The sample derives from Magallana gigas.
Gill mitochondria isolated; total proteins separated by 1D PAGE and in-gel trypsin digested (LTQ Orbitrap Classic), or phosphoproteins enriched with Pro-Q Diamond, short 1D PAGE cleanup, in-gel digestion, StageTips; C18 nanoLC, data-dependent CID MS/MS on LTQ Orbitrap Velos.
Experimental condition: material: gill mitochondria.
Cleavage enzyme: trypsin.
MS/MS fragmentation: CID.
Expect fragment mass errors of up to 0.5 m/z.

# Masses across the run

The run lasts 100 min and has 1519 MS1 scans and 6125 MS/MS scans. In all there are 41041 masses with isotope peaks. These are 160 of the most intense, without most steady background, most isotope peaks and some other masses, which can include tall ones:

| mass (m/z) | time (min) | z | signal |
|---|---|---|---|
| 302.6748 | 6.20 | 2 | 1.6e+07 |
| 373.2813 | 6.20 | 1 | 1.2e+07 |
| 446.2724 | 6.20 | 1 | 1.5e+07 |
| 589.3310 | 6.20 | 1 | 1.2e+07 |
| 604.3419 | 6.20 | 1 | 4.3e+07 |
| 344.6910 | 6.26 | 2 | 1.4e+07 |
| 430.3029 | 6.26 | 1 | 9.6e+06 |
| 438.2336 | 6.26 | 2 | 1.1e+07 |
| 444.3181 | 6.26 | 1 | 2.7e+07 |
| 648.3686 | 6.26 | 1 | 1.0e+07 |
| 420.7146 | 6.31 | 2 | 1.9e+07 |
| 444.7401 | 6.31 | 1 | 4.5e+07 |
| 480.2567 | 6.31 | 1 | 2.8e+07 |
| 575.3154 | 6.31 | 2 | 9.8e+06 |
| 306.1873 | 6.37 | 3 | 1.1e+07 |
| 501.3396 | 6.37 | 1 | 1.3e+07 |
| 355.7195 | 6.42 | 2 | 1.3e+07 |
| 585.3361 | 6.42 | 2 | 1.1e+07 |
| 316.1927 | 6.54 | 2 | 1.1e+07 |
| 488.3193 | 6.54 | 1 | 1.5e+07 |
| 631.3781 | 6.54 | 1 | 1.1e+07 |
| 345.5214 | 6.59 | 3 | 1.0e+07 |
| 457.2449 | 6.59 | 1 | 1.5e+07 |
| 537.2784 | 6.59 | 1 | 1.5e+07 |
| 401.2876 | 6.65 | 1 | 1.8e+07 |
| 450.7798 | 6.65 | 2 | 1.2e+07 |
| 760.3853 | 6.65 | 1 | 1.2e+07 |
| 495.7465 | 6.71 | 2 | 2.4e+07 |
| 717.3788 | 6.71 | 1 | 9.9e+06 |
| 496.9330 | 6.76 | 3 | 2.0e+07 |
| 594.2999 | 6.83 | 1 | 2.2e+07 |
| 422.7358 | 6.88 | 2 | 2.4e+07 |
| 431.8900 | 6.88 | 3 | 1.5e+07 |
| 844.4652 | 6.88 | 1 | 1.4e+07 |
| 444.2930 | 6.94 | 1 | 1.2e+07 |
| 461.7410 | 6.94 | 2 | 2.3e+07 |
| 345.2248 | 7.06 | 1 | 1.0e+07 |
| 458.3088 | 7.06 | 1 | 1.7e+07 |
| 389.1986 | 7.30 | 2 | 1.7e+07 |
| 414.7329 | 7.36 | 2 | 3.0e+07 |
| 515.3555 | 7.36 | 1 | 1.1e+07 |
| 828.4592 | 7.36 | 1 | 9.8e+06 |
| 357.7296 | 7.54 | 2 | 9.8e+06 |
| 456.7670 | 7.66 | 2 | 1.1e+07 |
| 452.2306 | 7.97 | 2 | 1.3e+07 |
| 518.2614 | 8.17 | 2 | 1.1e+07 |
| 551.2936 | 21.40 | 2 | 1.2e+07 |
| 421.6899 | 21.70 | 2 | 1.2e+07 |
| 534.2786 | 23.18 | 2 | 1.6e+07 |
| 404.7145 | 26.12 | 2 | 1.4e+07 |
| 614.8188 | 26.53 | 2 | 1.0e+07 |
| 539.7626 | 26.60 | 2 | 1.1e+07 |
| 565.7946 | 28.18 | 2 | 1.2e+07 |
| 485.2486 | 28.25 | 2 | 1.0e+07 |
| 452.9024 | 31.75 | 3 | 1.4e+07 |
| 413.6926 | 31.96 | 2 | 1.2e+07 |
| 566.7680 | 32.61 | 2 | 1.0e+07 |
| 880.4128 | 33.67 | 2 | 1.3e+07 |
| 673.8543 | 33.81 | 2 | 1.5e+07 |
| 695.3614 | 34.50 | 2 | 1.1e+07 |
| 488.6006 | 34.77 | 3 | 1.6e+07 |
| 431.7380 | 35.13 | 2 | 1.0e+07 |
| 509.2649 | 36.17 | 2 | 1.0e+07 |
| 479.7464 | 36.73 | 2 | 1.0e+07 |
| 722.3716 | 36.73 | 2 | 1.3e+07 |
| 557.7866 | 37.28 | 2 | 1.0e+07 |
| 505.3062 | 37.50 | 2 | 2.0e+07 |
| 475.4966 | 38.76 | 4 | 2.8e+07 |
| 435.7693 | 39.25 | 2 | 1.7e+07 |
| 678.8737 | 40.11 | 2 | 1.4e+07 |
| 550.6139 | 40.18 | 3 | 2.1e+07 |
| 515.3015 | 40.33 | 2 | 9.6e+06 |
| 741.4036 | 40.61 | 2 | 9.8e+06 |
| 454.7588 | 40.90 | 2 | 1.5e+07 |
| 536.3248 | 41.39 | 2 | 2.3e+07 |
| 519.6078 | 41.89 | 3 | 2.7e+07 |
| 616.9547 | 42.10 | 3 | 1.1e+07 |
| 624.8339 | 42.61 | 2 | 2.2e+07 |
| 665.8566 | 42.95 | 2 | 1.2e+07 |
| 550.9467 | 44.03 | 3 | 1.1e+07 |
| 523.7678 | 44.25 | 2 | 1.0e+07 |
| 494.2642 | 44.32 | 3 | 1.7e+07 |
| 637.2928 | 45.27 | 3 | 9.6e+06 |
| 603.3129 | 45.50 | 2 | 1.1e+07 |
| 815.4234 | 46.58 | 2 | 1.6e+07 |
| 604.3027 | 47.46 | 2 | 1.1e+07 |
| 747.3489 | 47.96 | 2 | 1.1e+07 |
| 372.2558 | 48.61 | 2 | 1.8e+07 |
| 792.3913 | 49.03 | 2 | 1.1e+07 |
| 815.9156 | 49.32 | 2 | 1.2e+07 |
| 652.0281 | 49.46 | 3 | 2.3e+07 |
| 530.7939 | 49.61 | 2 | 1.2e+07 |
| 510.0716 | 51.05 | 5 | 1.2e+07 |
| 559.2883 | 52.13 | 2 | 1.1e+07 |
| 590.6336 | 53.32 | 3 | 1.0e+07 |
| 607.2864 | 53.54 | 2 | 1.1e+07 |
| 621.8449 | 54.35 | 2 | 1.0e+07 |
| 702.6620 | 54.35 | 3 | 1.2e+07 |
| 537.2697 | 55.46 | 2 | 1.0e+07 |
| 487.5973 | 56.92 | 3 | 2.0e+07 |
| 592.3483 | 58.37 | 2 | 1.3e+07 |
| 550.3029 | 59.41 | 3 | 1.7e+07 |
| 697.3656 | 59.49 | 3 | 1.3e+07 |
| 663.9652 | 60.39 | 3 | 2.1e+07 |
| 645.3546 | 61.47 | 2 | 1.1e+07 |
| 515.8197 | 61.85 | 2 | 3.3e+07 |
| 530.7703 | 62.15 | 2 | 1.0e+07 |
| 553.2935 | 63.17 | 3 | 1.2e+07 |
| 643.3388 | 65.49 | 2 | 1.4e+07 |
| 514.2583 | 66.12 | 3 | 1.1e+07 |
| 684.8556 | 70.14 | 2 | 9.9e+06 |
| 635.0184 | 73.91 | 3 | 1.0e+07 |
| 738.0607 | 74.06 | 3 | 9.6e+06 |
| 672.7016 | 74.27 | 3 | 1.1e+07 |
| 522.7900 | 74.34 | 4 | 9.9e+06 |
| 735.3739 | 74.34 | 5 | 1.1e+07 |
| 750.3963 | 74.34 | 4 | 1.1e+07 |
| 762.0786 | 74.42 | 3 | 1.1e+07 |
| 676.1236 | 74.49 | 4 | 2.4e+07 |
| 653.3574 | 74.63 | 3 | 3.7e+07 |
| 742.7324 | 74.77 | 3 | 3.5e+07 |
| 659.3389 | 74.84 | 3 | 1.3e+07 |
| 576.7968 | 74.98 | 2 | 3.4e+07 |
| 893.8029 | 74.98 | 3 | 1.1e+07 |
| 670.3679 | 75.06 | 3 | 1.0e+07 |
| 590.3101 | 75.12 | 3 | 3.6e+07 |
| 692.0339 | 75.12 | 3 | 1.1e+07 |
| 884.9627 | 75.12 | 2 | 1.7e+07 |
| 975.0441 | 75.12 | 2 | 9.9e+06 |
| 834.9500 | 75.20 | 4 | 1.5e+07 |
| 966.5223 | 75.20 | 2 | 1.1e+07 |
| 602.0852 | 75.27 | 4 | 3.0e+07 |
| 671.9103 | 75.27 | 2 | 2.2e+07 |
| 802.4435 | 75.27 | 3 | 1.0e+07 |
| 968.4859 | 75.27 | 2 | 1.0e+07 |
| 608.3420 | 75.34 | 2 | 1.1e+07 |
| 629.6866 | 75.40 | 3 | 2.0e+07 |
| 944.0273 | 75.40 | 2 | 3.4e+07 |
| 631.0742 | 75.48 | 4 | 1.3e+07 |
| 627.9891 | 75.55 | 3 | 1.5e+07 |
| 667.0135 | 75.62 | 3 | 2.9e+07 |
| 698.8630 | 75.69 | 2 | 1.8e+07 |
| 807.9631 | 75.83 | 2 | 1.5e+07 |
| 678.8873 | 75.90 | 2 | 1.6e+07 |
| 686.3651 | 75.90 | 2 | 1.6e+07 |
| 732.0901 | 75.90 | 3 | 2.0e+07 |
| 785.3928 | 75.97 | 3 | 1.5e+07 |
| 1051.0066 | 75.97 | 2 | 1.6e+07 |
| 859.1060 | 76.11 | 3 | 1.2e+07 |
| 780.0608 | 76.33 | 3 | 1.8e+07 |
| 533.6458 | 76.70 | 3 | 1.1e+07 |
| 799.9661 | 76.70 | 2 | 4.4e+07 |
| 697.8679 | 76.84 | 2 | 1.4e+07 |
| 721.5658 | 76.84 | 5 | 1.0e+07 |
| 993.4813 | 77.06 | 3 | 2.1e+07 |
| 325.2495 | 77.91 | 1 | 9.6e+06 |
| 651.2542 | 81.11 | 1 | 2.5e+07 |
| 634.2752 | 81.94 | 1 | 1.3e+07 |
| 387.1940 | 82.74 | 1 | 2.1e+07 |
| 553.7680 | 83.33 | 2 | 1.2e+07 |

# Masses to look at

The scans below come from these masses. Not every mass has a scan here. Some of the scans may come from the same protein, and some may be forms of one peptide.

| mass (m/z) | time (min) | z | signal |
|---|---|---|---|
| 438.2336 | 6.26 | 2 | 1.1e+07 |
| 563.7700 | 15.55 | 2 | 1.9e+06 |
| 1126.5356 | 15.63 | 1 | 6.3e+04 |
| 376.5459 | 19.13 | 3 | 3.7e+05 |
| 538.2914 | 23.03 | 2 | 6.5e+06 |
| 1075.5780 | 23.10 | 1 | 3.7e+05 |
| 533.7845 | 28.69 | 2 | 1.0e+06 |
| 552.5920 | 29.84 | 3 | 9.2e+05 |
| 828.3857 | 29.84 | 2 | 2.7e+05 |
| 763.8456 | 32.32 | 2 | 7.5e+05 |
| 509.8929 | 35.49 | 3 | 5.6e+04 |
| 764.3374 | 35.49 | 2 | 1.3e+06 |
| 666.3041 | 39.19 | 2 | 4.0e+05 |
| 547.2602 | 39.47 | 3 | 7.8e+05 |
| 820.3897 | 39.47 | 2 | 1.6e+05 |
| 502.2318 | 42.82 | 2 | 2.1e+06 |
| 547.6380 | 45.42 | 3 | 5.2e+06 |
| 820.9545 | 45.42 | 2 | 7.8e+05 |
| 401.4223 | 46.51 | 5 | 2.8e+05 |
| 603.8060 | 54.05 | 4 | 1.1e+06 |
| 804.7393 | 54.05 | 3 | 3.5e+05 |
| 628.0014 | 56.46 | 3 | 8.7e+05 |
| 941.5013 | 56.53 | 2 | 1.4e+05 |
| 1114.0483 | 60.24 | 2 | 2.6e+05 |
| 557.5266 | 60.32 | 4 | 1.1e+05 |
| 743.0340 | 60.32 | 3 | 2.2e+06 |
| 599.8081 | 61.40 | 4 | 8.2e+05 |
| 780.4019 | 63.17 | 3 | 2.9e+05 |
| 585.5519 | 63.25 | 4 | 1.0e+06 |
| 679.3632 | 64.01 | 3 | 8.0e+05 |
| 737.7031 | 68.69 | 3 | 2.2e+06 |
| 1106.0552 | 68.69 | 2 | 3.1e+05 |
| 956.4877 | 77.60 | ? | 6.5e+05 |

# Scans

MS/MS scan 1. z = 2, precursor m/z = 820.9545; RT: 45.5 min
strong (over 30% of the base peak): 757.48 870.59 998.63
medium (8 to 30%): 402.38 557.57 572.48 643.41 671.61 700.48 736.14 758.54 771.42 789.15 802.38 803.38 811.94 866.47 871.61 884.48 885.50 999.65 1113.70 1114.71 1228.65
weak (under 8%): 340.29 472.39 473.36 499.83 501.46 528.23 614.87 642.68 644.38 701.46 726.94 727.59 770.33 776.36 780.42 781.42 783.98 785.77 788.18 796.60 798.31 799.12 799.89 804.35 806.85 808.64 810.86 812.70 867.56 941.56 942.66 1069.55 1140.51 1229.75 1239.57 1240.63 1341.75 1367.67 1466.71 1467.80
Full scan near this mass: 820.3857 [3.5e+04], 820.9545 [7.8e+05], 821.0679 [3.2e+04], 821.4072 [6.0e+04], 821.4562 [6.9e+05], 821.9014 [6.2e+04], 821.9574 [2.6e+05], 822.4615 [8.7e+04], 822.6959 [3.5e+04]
Explained peaks:
- y3, 402.38
- y4, 501.46
- b5, 528.23
- y11++, 557.57
- y5, 572.48
- y12++, 614.87
- y6 or b6, 643.41
- y13++, 671.61
- y7, 700.48
- y7 13C, 701.46
- y14++, 736.14
- y8, 757.48
- y8 13C, 758.54
- b7, 771.42
- precursor-H2O++, 811.94
- b8-H2O, 866.47
- y9, 870.59
- y9 13C, 871.61
- b8, 884.48
- b8 13C, 885.50
- b9, 941.56
- b9 13C, 942.66
- y10, 998.63
- y10 13C, 999.65
- b11, 1069.55
- y11, 1113.70
- y11 13C, 1114.71
- b12, 1140.51
- y12, 1228.65
- y12 13C, 1229.75
- y13, 1341.75
- b14, 1367.67
- b15, 1466.71
- b15 13C, 1467.80
Rank 1: AVELDDKLGGAAVQVR (prob. 0.99)

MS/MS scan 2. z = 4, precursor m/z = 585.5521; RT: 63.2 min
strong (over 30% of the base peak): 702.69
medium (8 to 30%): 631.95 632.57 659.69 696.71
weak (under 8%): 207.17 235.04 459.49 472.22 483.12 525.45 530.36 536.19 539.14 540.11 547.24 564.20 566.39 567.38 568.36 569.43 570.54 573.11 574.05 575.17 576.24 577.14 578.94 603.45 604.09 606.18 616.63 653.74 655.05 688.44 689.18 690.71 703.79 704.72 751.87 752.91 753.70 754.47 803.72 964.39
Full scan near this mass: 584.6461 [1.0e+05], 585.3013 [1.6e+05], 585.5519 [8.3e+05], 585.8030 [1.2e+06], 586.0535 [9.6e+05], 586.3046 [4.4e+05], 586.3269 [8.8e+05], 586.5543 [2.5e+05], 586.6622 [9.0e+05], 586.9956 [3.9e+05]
Explained peaks:
- a2, 207.17
- b2, 235.04
- y13+++, 459.49
- y11++, 603.45
- y17+++, 616.63
- y12++, 631.95
- b11++, 632.57
- y18+++, 659.69
- y19-H2O+++ or y19-NH3+++, 696.71
- y19+++, 702.69
- y15++, 803.72
- b8, 964.39
Rank 1: SFEELKTELGEGNEAMSLVKK (prob. 0.99)

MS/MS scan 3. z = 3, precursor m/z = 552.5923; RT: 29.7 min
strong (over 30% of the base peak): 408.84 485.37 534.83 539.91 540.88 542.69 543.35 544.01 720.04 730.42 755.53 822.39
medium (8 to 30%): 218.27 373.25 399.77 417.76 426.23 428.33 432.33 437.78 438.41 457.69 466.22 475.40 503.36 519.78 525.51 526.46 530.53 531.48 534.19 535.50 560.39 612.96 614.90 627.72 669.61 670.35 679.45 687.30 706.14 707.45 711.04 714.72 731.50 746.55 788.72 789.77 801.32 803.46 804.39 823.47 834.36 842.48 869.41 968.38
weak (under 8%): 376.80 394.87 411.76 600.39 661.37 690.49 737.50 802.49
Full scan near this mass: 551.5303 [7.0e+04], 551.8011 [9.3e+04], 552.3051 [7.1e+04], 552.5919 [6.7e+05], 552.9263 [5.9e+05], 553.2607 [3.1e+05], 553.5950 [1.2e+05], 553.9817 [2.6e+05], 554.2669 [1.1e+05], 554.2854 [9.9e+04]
Explained peaks:
- y2, 218.27
- b8-H2O++, 408.84
- y7++, 411.76
- b8++, 417.76
- b4, 428.33
- y4, 432.33
- b9-H2O++, 466.22
- b9++, 475.40
- y8++, 485.37
- b10-H2O++, 539.91
- b5, 543.35
- y5, 560.39
- b6, 600.39
- b11++, 612.96
- y11++, 614.90
- b12-H2O++, 661.37
- y12++, 679.45
- b7, 687.30
- y6-NH3, 690.49
- y6, 707.45
- b13-H2O++, 711.04
- b13++, 720.04
- b14-H2O++, 746.55
- b14++, 755.53
- y7, 822.39
- y7 13C, 823.47
- b8, 834.36
Rank 1: KVAEN[+0.9840]GSM[+15.9949]DFQDVAK (prob. 0.95)

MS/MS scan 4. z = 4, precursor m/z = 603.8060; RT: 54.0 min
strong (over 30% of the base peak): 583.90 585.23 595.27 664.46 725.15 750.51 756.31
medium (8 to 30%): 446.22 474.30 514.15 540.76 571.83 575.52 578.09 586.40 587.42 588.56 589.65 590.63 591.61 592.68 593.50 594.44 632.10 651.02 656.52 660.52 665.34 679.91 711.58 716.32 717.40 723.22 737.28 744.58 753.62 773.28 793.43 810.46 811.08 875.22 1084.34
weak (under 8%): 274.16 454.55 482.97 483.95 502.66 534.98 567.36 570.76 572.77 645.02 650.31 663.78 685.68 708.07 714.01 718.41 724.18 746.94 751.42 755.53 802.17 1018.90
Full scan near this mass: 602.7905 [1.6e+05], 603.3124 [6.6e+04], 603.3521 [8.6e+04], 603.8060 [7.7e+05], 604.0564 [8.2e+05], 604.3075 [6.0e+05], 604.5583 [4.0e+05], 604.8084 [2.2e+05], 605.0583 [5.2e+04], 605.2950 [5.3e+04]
Explained peaks:
- y4, 446.22
- y9++, 482.97
- b15+++, 540.76
- b16+++, 583.90
- y5, 593.50
- b18+++, 656.52
- b12++, 660.52
- y6, 664.46
- y6 13C, 665.34
- b20+++, 723.22
- b13++, 725.15
- b14-H2O++, 744.58
- b14++, 753.62
- b21+++, 756.31
- b7-H2O, 773.28
- y7, 793.43
- b15++, 810.46
- b16++, 875.22
- b20++, 1084.34
Rank 1: GKSFEELKTELGEGNEAM[+15.9949]SLVK (prob. 0.99)

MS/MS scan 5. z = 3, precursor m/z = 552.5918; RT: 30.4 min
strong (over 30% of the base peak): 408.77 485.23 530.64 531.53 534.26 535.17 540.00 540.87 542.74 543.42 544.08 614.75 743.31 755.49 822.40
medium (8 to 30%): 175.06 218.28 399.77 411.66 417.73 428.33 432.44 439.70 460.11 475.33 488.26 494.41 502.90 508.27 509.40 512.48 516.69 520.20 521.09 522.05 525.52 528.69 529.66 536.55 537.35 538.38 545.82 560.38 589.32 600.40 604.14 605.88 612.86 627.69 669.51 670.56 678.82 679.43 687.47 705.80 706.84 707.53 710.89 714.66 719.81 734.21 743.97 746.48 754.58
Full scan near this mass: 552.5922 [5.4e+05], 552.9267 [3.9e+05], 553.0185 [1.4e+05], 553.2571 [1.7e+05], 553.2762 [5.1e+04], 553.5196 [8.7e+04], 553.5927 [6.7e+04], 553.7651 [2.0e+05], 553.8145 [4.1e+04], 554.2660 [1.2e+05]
The same precursor as scan 3. Shared peaks include that scan's y2, y4, y5, y6, y7, y8++, y11++ and y12++.
Explained peaks:
- y2, 218.28
- b8++, 417.73
- b4, 428.33
- y4, 432.44
- b9++, 475.33
- y8++, 485.23
- y9++, 528.69
- b10-H2O++, 540.00
- b5, 543.42
- y5, 560.38
- b6, 600.40
- b11++, 612.86
- y11++, 614.75
- b12++ or y12-H2O++, 670.56
- y12++, 679.43
- b7, 687.47
- y6, 707.53
- b13++, 719.81
- b14++, 755.49
- y7, 822.40
Rank 1: KVAEN[+0.9840]GSM[+15.9949]DFQDVAK (prob. 0.95)

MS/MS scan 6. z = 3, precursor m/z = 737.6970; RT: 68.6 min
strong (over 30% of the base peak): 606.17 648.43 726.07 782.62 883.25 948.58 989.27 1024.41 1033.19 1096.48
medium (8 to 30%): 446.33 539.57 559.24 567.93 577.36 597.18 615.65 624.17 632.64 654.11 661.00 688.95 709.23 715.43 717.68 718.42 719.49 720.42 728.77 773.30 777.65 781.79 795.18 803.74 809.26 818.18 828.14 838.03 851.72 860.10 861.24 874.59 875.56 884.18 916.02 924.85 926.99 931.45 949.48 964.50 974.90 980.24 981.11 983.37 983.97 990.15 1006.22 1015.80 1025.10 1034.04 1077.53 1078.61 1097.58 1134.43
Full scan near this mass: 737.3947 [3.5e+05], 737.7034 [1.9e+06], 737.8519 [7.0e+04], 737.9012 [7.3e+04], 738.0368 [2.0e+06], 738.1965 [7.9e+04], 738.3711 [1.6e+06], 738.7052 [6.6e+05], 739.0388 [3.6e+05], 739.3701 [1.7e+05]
Explained peaks:
- y4, 446.33
- y10++ or b9++, 539.57
- y11++ or b10++, 567.93
- y5, 577.36
- b5, 606.17
- y6, 648.43
- b12++, 661.00
- y13++, 688.95
- b14++, 782.62
- b15++, 818.18
- y16++, 860.10
- b16++, 883.25
- b17++, 926.99
- y9-NH3, 931.45
- y9, 948.58
- y9 13C, 949.48
- b8, 964.50
- y18++, 989.27
- b19++, 1033.19
- y10 or b9, 1077.53
Rank 1: SFEELKTELGEGNEAMSLVK (prob. 0.90)

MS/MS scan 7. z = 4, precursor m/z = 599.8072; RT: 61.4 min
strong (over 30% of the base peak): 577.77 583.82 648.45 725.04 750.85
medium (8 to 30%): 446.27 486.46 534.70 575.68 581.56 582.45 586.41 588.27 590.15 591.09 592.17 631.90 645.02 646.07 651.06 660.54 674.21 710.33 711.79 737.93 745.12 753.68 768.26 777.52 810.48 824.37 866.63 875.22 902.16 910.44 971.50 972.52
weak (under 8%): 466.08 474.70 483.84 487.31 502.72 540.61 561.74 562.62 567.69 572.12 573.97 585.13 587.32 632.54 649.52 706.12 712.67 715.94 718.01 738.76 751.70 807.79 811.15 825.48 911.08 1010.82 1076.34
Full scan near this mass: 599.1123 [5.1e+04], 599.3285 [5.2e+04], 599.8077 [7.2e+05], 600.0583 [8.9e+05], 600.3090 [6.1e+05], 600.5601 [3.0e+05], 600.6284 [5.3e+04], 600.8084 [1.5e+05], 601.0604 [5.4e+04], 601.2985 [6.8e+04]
Compared with scan 4, this peptide measures about 16.00 Da lighter. The peaks in common include that scan's b12++, b13++, b14++, b15++, b16++, b16+++ and y4. Shifted by that mass, divided by the ion's charge: that scan's b20++ to 1076.34, b21+++ to 750.85, y6 to 648.45, y7 to 777.52.
Explained peaks:
- y4, 446.27
- b10++, 575.68
- b16+++, 583.82
- b11++, 631.90
- y6, 648.45
- y6 13C, 649.52
- b12++, 660.54
- b13++, 725.04
- y20+++, 737.93
- b21+++, 750.85
- b14++, 753.68
- y7, 777.52
- b15++, 810.48
- b16++, 875.22
- b17++, 910.44
- b20++, 1076.34
Rank 1: GKSFEELKTELGEGNEAMSLVK (prob. 0.99)

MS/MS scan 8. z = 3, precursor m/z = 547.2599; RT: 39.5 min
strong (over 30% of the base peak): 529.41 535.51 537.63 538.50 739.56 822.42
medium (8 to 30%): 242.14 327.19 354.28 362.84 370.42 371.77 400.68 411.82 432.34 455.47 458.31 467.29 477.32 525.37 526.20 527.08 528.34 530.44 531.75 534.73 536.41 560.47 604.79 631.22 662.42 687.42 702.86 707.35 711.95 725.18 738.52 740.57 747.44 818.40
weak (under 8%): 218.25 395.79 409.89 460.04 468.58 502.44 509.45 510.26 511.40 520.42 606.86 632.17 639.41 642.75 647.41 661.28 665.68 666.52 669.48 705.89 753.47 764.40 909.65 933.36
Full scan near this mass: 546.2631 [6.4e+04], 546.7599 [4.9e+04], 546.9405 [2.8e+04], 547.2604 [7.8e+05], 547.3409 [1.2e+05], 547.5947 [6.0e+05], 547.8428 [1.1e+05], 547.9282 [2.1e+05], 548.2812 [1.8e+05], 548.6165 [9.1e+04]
Compared with scan 5, this peptide measures about 16.00 Da lighter. The peaks in common include scan 5's b7, y2, y4, y5 and y7. Shifted by that mass, divided by the ion's charge: that scan's b8++ to 409.89, b9++ to 467.29, b11++ to 604.79, b13++ to 711.95, y8++ to 477.32.
Explained peaks:
- y2, 218.25
- y6++, 354.28
- b8++, 409.89
- y7++, 411.82
- y4, 432.34
- b9-H2O++, 458.31
- b9++, 467.29
- y8++, 477.32
- b5-H2O, 525.37
- b10-H2O++, 531.75
- y5, 560.47
- b11++, 604.79
- y11++, 606.86
- b12++ or y12-H2O++, 662.42
- b7, 687.42
- b13-H2O++, 702.86
- b13++, 711.95
- b14-H2O++, 738.52
- b14++ or y14-H2O++, 747.44
- b8, 818.40
- y7, 822.42
- b9, 933.36
Rank 1: KVAEN[+0.9840]GSMDFQDVAK (prob. 0.95)

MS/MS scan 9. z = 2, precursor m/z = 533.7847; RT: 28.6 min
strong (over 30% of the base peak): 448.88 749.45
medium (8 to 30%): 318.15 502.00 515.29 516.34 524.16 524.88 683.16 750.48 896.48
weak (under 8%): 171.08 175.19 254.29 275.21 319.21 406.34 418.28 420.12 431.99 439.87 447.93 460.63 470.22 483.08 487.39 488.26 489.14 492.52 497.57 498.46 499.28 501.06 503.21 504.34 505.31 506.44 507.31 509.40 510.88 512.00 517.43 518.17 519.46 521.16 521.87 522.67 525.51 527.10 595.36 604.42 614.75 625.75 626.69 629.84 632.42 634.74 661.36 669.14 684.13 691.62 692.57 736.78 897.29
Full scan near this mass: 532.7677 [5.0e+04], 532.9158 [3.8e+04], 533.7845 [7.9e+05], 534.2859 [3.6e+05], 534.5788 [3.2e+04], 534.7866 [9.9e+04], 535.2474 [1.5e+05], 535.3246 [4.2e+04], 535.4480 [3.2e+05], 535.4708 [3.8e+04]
Explained peaks:
- b2, 171.08
- b3, 318.15
- y3, 319.21
- y4, 406.34
- y8++, 448.88
- y9++, 498.46
- y5, 505.31
- precursor-H2O++, 524.88
- b6, 661.36
- y7, 749.45
- y7 13C, 750.48
- y8, 896.48
- y8 13C, 897.29
Rank 1: AVM[+15.9949]PFVSTAK (prob. 0.99)

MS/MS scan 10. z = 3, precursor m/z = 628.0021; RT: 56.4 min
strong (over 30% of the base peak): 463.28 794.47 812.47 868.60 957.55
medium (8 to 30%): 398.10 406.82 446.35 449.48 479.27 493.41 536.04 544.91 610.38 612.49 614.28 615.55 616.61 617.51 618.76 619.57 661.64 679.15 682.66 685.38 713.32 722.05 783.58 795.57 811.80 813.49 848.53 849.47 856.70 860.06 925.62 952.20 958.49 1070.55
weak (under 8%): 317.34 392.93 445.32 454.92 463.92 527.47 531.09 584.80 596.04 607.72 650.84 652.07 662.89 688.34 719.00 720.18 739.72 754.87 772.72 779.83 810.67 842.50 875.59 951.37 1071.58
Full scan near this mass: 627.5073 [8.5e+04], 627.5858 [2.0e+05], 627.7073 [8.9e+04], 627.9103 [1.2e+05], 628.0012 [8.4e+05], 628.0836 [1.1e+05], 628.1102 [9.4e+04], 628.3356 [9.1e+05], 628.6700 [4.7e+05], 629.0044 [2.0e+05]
Explained peaks:
- y3, 317.34
- b8++, 406.82
- y4, 445.32
- b9++, 463.28
- y7++, 479.27
- y8++ or b10-H2O++, 536.04
- b10++, 544.91
- b11-H2O++, 617.51
- a7, 685.38
- b7, 713.32
- y12-H2O++, 754.87
- b13++, 783.58
- y6, 794.47
- y6 13C, 795.57
- b14++, 811.80
- b8, 812.47
- b8 13C, 813.49
- y14++, 856.70
- b15++, 868.60
- b9, 925.62
- y7, 957.55
- y7 13C, 958.49
- y8, 1070.55
Rank 1: VAGKDNQVIYYWQGLK (prob. 0.99)

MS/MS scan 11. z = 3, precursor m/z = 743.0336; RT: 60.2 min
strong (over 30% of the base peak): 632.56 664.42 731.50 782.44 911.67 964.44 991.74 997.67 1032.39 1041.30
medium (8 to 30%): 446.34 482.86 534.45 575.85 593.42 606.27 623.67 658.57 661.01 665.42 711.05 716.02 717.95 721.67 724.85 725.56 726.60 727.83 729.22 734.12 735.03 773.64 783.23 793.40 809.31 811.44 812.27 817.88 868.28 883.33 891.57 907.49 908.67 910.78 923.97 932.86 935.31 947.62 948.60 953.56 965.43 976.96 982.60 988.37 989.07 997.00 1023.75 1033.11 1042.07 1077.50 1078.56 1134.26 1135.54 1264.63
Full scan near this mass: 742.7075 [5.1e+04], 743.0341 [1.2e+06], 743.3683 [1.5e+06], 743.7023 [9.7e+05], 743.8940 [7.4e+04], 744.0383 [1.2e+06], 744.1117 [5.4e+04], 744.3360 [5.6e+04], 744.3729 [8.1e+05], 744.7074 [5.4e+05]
Against scan 6, this peptide measures about 16.01 Da heavier. Shared peaks include that scan's b5, b12++, b14++, b15++ and y4. Shifted by that mass, divided by the ion's charge: scan 6's b16++ to 891.57, b19++ to 1041.30, y5 to 593.42, y6 to 664.42, y16++ to 868.28.
Explained peaks:
- y4, 446.34
- b8++ or y9++, 482.86
- y11++, 575.85
- y5, 593.42
- b5, 606.27
- y12++ or b11++, 632.56
- b12++, 661.01
- y6, 664.42
- y6 13C, 665.42
- b13++, 717.95
- b14++, 782.44
- y7, 793.40
- y15++, 811.44
- b15++, 817.88
- y16++, 868.28
- b16++, 891.57
- y8, 907.49
- y8 13C, 908.67
- y9 or b8, 964.44
- b18-H2O++, 982.60
- b18++, 991.74
- y18++, 997.00
- b19++, 1041.30
- b9, 1077.50
- b9 13C, 1078.56
Rank 1: SFEELKTELGEGNEAM[+15.9949]SLVK (prob. 0.99)

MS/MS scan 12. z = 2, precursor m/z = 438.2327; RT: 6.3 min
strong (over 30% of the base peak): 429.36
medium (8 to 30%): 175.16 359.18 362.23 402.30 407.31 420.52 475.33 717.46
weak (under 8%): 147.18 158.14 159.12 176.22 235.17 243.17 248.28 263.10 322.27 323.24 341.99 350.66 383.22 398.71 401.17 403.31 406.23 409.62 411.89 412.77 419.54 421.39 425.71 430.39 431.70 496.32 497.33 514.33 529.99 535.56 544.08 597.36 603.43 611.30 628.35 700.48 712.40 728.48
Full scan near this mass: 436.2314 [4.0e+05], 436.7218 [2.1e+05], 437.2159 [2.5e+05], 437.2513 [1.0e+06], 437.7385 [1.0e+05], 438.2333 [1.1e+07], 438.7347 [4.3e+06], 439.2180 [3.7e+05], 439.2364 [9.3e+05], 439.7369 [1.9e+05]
Explained peaks:
- b2, 159.12
- y2, 248.28
- y6++, 359.18
- y3, 362.23
- b4, 401.17
- precursor-H2O++, 429.36
- y4, 475.33
- b5-NH3, 497.33
- b5, 514.33
- y5, 603.43
- b6, 628.35
- y6, 717.46
Rank 1: GTNQLNTK (prob. 0.99)

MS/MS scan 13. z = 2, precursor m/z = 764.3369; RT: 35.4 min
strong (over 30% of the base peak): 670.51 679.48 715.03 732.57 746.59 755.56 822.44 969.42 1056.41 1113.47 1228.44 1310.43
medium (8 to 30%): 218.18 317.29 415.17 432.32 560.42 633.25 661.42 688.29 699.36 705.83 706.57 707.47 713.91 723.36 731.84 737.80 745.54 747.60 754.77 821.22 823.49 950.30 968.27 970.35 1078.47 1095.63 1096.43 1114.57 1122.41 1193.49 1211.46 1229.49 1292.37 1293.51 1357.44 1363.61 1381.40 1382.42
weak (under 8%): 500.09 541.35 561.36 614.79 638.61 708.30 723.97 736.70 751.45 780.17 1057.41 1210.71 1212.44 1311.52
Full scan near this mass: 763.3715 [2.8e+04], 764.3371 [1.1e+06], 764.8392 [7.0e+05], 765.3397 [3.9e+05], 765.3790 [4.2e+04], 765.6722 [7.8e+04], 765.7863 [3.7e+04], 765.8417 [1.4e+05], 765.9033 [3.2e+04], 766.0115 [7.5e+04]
Against scan 5, this peptide measures about 128.09 Da lighter. The peaks in common include that scan's y2, y4, y5, y6, y7, y11++ and y12++. Moved by the same mass: that scan's b5 to 415.17 (b4 here).
Explained peaks:
- y2, 218.18
- y3, 317.29
- b4, 415.17
- y4, 432.32
- b6-H2O, 541.35
- y5, 560.42
- y5 13C, 561.36
- y11++, 614.79
- y12-H2O++, 670.51
- y12++, 679.48
- b7-H2O, 688.29
- y6, 707.47
- y6 13C, 708.30
- y13++, 715.03
- precursor-H2O++, 755.56
- b8, 821.22
- y7, 822.44
- y7 13C, 823.49
- b9-H2O, 950.30
- b9, 968.27
- y8, 969.42
- y8 13C, 970.35
- y9, 1056.41
- y9 13C, 1057.41
- b10-H2O, 1078.47
- b10, 1096.43
- y10, 1113.47
- y10 13C, 1114.57
- b11-H2O, 1193.49
- b11, 1211.46
- b11 13C, 1212.44
- y11, 1228.44
- y11 13C, 1229.49
- b12-H2O, 1292.37
- b12, 1310.43
- b12 13C, 1311.52
- y12, 1357.44
- b13-H2O, 1363.61
- b13, 1381.40
- b13 13C, 1382.42
Rank 1: VAEN[+0.9840]GSM[+15.9949]DFQDVAK (prob. 0.99)

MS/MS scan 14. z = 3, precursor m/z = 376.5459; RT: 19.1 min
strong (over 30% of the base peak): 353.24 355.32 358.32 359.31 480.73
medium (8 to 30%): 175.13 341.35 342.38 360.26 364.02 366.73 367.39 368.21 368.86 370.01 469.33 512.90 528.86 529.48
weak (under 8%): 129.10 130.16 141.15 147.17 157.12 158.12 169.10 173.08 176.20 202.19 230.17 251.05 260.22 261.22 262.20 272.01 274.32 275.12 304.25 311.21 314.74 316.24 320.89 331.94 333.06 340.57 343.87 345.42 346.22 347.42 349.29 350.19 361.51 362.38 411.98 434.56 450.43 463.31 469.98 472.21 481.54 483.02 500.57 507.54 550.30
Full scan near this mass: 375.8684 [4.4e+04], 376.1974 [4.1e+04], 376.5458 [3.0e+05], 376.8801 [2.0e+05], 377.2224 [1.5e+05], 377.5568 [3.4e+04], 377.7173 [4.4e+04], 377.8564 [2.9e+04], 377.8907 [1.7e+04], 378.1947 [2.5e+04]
Explained peaks:
- y1, 147.17
- b2, 169.10
- y2, 260.22
- y8+++, 353.24
- b3, 355.32
- y7++, 480.73
- y8++, 528.86
Rank 1: APWKQQELK (prob. 0.95)

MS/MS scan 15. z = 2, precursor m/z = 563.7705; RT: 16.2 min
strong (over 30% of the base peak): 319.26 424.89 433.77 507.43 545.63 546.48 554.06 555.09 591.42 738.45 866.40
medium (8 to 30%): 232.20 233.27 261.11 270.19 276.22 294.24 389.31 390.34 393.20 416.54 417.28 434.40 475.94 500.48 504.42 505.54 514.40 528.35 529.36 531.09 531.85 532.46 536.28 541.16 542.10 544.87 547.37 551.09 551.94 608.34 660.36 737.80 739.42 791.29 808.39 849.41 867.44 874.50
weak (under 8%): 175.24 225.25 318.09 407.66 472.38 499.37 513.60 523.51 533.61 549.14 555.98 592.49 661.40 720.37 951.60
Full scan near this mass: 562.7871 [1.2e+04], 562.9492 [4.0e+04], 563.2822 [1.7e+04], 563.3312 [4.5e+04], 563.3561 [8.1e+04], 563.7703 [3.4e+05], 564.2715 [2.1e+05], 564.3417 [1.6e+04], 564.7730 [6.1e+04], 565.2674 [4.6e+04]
Explained peaks:
- y1, 175.24
- y2, 232.20
- b2, 261.11
- y3, 319.26
- b3, 389.31
- y4, 390.34
- y8++, 433.77
- y5, 504.42
- y9++, 507.43
- b4, 536.28
- precursor-H2O++, 555.09
- y6, 591.42
- y6 13C, 592.49
- y7, 738.45
- y7 13C, 739.42
- b7, 808.39
- y8-NH3, 849.41
- y8, 866.40
- y8 13C, 867.44
Rank 1: LFQM[+15.9949]SNASGR (prob. 0.99)

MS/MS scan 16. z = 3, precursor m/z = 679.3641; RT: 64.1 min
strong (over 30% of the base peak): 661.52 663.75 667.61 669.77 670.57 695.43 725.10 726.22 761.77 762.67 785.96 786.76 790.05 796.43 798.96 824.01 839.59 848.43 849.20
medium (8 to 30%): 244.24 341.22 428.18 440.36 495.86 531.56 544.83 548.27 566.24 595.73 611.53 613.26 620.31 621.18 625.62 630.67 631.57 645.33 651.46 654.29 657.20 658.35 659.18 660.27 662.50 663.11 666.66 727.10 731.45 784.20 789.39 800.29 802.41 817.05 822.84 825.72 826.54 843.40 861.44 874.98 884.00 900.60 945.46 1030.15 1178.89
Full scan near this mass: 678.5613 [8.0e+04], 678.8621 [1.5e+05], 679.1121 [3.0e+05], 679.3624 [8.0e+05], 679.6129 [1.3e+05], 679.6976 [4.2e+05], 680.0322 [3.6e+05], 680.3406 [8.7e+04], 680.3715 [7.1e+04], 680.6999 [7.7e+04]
Explained peaks:
- b4, 341.22
- b5, 440.36
- y5, 548.27
- y15+++, 566.24
- b12++, 621.18
- b7, 625.62
- y6, 695.43
- y7, 796.43
- y14++, 798.96
- b15++, 802.41
- y15++, 848.43
- y16++, 884.00
- b18++, 945.46
Rank 1: VGLAVGKPFLEETFDSQAK (prob. 0.99)

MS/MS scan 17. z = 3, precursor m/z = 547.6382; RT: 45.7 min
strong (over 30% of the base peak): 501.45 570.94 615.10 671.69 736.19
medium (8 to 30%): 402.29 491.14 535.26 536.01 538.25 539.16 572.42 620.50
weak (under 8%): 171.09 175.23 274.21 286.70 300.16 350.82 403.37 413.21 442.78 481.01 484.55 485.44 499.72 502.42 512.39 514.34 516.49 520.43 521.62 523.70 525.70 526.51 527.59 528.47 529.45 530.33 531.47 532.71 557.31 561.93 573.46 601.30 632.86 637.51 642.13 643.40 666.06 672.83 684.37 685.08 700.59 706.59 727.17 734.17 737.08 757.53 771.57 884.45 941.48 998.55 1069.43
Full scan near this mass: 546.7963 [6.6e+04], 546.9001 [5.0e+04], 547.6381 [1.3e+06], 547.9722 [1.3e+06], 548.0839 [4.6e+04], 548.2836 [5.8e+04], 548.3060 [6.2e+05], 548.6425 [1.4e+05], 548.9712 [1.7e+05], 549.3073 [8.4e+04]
The same neutral mass as scan 1, at another charge and at about the same time. Recurring here: scan 1's y3, y4, y5, y7, y8, y12++, y13++ and y14++.
Explained peaks:
- b2, 171.09
- y1, 175.23
- y2, 274.21
- b3, 300.16
- y3, 402.29
- y3 13C, 403.37
- b4, 413.21
- b8++, 442.78
- y4, 501.45
- y4 13C, 502.42
- b11++, 535.26
- b12++, 570.94
- y5, 572.42
- y5 13C, 573.46
- y12++, 615.10
- b13++, 620.50
- y13++, 671.69
- b14++, 684.37
- y7, 700.59
- b15++, 734.17
- y14++, 736.19
- y8, 757.53
- b7, 771.57
- b8, 884.45
- b9, 941.48
Rank 1: AVELDDKLGGAAVQVR (prob. 0.99)

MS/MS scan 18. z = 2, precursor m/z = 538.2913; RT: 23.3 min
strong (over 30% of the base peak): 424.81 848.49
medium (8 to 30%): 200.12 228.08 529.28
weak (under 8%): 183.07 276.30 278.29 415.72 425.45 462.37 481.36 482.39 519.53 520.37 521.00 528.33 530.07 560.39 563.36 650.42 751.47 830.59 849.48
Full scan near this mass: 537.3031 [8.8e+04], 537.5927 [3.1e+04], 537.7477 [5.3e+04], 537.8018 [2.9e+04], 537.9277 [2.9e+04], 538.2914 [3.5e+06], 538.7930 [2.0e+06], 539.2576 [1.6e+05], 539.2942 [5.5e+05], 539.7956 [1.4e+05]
Explained peaks:
- a2, 200.12
- b2, 228.08
- y2, 276.30
- y8-H2O++, 415.72
- y8++, 424.81
- y4, 462.37
- precursor-H2O++, 529.28
- y8-H2O, 830.59
- y8, 848.49
- y8 13C, 849.48
Rank 1: NLPTSTSVTR (prob. 0.99)

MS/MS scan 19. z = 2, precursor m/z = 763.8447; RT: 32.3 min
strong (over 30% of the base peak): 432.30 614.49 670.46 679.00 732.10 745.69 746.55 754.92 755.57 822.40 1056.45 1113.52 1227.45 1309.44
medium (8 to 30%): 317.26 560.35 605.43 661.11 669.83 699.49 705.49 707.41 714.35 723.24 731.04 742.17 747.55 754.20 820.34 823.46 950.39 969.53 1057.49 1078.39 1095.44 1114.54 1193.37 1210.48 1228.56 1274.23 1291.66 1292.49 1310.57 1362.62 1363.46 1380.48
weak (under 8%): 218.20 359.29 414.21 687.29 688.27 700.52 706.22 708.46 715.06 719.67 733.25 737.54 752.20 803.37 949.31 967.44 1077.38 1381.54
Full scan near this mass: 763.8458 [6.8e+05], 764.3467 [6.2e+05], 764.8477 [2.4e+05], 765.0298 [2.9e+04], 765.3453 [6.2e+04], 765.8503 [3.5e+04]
Against scan 13, the neutral mass is about 0.98 Da lighter. Shared peaks include that scan's y5, y6, y7, y8, y9, y10, y11++ and y12++.
Explained peaks:
- y2, 218.20
- y3, 317.26
- y4, 432.30
- y5, 560.35
- y11-H2O++, 605.43
- y11++, 614.49
- y12-H2O++, 669.83
- y12++, 679.00
- b7-H2O, 687.29
- b7-NH3, 688.27
- y13-H2O++ or b7, 705.49
- y6, 707.41
- y6 13C, 708.46
- y13++, 714.35
- precursor-H2O++, 754.92
- b8-NH3, 803.37
- b8, 820.34
- y7, 822.40
- y7 13C, 823.46
- b9-H2O, 949.31
- b9-NH3, 950.39
- b9, 967.44
- y8, 969.53
- y9, 1056.45
- y9 13C, 1057.49
- b10-H2O, 1077.38
- b10-NH3, 1078.39
- b10, 1095.44
- y10, 1113.52
- y10 13C, 1114.54
- b11-NH3, 1193.37
- b11, 1210.48
- y11, 1227.45
- y11 13C, 1228.56
- b12-NH3, 1292.49
- b12, 1309.44
- b12 13C, 1310.57
- b13-H2O, 1362.62
- b13, 1380.48
- b13 13C, 1381.54
Rank 1: VAENGSM[+15.9949]DFQDVAK (prob. 0.99)

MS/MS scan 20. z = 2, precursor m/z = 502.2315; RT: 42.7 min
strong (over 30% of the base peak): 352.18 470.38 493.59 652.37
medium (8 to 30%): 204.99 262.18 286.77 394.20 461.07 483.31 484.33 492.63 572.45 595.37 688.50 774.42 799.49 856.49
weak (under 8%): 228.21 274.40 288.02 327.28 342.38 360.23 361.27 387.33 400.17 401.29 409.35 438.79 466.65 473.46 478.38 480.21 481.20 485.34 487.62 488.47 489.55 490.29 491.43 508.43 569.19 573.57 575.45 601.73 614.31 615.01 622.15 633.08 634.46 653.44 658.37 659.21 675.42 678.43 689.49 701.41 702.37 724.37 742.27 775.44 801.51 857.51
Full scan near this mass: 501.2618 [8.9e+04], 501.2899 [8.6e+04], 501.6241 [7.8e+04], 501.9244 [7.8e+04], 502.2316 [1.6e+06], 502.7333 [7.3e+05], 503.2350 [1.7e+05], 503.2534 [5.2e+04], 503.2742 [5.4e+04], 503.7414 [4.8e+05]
Explained peaks:
- b2, 204.99
- y2, 262.18
- b3, 352.18
- y3, 361.27
- b4, 409.35
- y4-H2O, 490.29
- precursor-H2O++, 493.59
- y5, 595.37
- y6-H2O, 634.46
- y6, 652.37
- y6 13C, 653.44
- b7-H2O, 724.37
- y7, 799.49
- y8, 856.49
Rank 1: M[+15.9949]GFGSFVDK (prob. 0.99)

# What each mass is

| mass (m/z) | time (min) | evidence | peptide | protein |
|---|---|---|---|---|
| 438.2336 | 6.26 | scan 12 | GTNQLNTK | Villin-1 (K1RGK4) |
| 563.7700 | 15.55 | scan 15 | LFQM[+15.9949]SNASGR | Villin-1 (K1RGK4) |
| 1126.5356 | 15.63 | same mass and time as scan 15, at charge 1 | LFQM[+15.9949]SNASGR | Villin-1 (K1RGK4) |
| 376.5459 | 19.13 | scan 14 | APWKQQELK | Villin-1 (K1RGK4) |
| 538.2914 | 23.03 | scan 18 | NLPTSTSVTR | Villin-1 (K1RGK4) |
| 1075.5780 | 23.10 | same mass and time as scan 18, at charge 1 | NLPTSTSVTR | Villin-1 (K1RGK4) |
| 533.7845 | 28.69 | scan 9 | AVM[+15.9949]PFVSTAK | Integrin beta-1 (K1QL04) |
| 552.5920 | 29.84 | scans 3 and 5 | KVAEN[+0.9840]GSM[+15.9949]DFQDVAK | Villin-1 (K1RGK4) |
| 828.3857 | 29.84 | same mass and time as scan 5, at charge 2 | KVAEN[+0.9840]GSM[+15.9949]DFQDVAK | Villin-1 (K1RGK4) |
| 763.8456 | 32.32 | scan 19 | VAENGSM[+15.9949]DFQDVAK | Villin-1 (K1RGK4) |
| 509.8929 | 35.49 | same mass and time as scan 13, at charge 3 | VAEN[+0.9840]GSM[+15.9949]DFQDVAK | Villin-1 (K1RGK4) |
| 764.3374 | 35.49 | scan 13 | VAEN[+0.9840]GSM[+15.9949]DFQDVAK | Villin-1 (K1RGK4) |
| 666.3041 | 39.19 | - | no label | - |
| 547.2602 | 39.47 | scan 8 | KVAEN[+0.9840]GSMDFQDVAK | Villin-1 (K1RGK4) |
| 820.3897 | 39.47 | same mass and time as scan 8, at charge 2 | KVAEN[+0.9840]GSMDFQDVAK | Villin-1 (K1RGK4) |
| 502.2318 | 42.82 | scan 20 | M[+15.9949]GFGSFVDK | Integrin beta-1 (K1QL04) |
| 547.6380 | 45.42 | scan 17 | AVELDDKLGGAAVQVR | Villin-1 (K1RGK4) |
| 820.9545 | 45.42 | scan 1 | AVELDDKLGGAAVQVR | Villin-1 (K1RGK4) |
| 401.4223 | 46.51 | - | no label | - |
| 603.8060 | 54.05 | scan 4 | GKSFEELKTELGEGNEAM[+15.9949]SLVK | Villin-1 (K1RGK4) |
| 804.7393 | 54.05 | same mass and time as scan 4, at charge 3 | GKSFEELKTELGEGNEAM[+15.9949]SLVK | Villin-1 (K1RGK4) |
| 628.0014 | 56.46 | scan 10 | VAGKDNQVIYYWQGLK | Villin-1 (K1RGK4) |
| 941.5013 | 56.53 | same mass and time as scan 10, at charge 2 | VAGKDNQVIYYWQGLK | Villin-1 (K1RGK4) |
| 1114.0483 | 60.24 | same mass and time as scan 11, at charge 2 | SFEELKTELGEGNEAM[+15.9949]SLVK | Villin-1 (K1RGK4) |
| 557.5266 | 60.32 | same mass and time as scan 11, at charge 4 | SFEELKTELGEGNEAM[+15.9949]SLVK | Villin-1 (K1RGK4) |
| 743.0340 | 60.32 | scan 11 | SFEELKTELGEGNEAM[+15.9949]SLVK | Villin-1 (K1RGK4) |
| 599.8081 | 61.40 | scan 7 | GKSFEELKTELGEGNEAMSLVK | Villin-1 (K1RGK4) |
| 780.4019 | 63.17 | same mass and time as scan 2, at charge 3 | SFEELKTELGEGNEAMSLVKK | Villin-1 (K1RGK4) |
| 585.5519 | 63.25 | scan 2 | SFEELKTELGEGNEAMSLVKK | Villin-1 (K1RGK4) |
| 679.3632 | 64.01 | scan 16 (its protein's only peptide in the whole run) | VGLAVGKPFLEETFDSQAK | Membrane metallo-endopeptidase-like 1 (K1PMQ8) (rests on one peptide) |
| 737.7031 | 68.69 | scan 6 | SFEELKTELGEGNEAMSLVK | Villin-1 (K1RGK4) |
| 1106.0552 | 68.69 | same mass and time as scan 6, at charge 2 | SFEELKTELGEGNEAMSLVK | Villin-1 (K1RGK4) |
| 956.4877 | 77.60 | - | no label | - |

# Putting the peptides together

- Scans 1, 2, 3, 4, 5, 6, 7, 8, 10, 11, 12, 13, 14, 15, 17, 18 and 19: 11 peptides of Villin-1 (CGI_10025594, K1RGK4, Magallana gigas). These scans cover residues 325-334, 434-449, 462-477, 524-531, 622-631, 723-759 and 805-813 of its 819 residues.
- Scans 9 and 20: 2 peptides of Integrin beta-1 (CGI_10009280, K1QL04, Magallana gigas). These scans cover residues 41-59 of its 279 residues.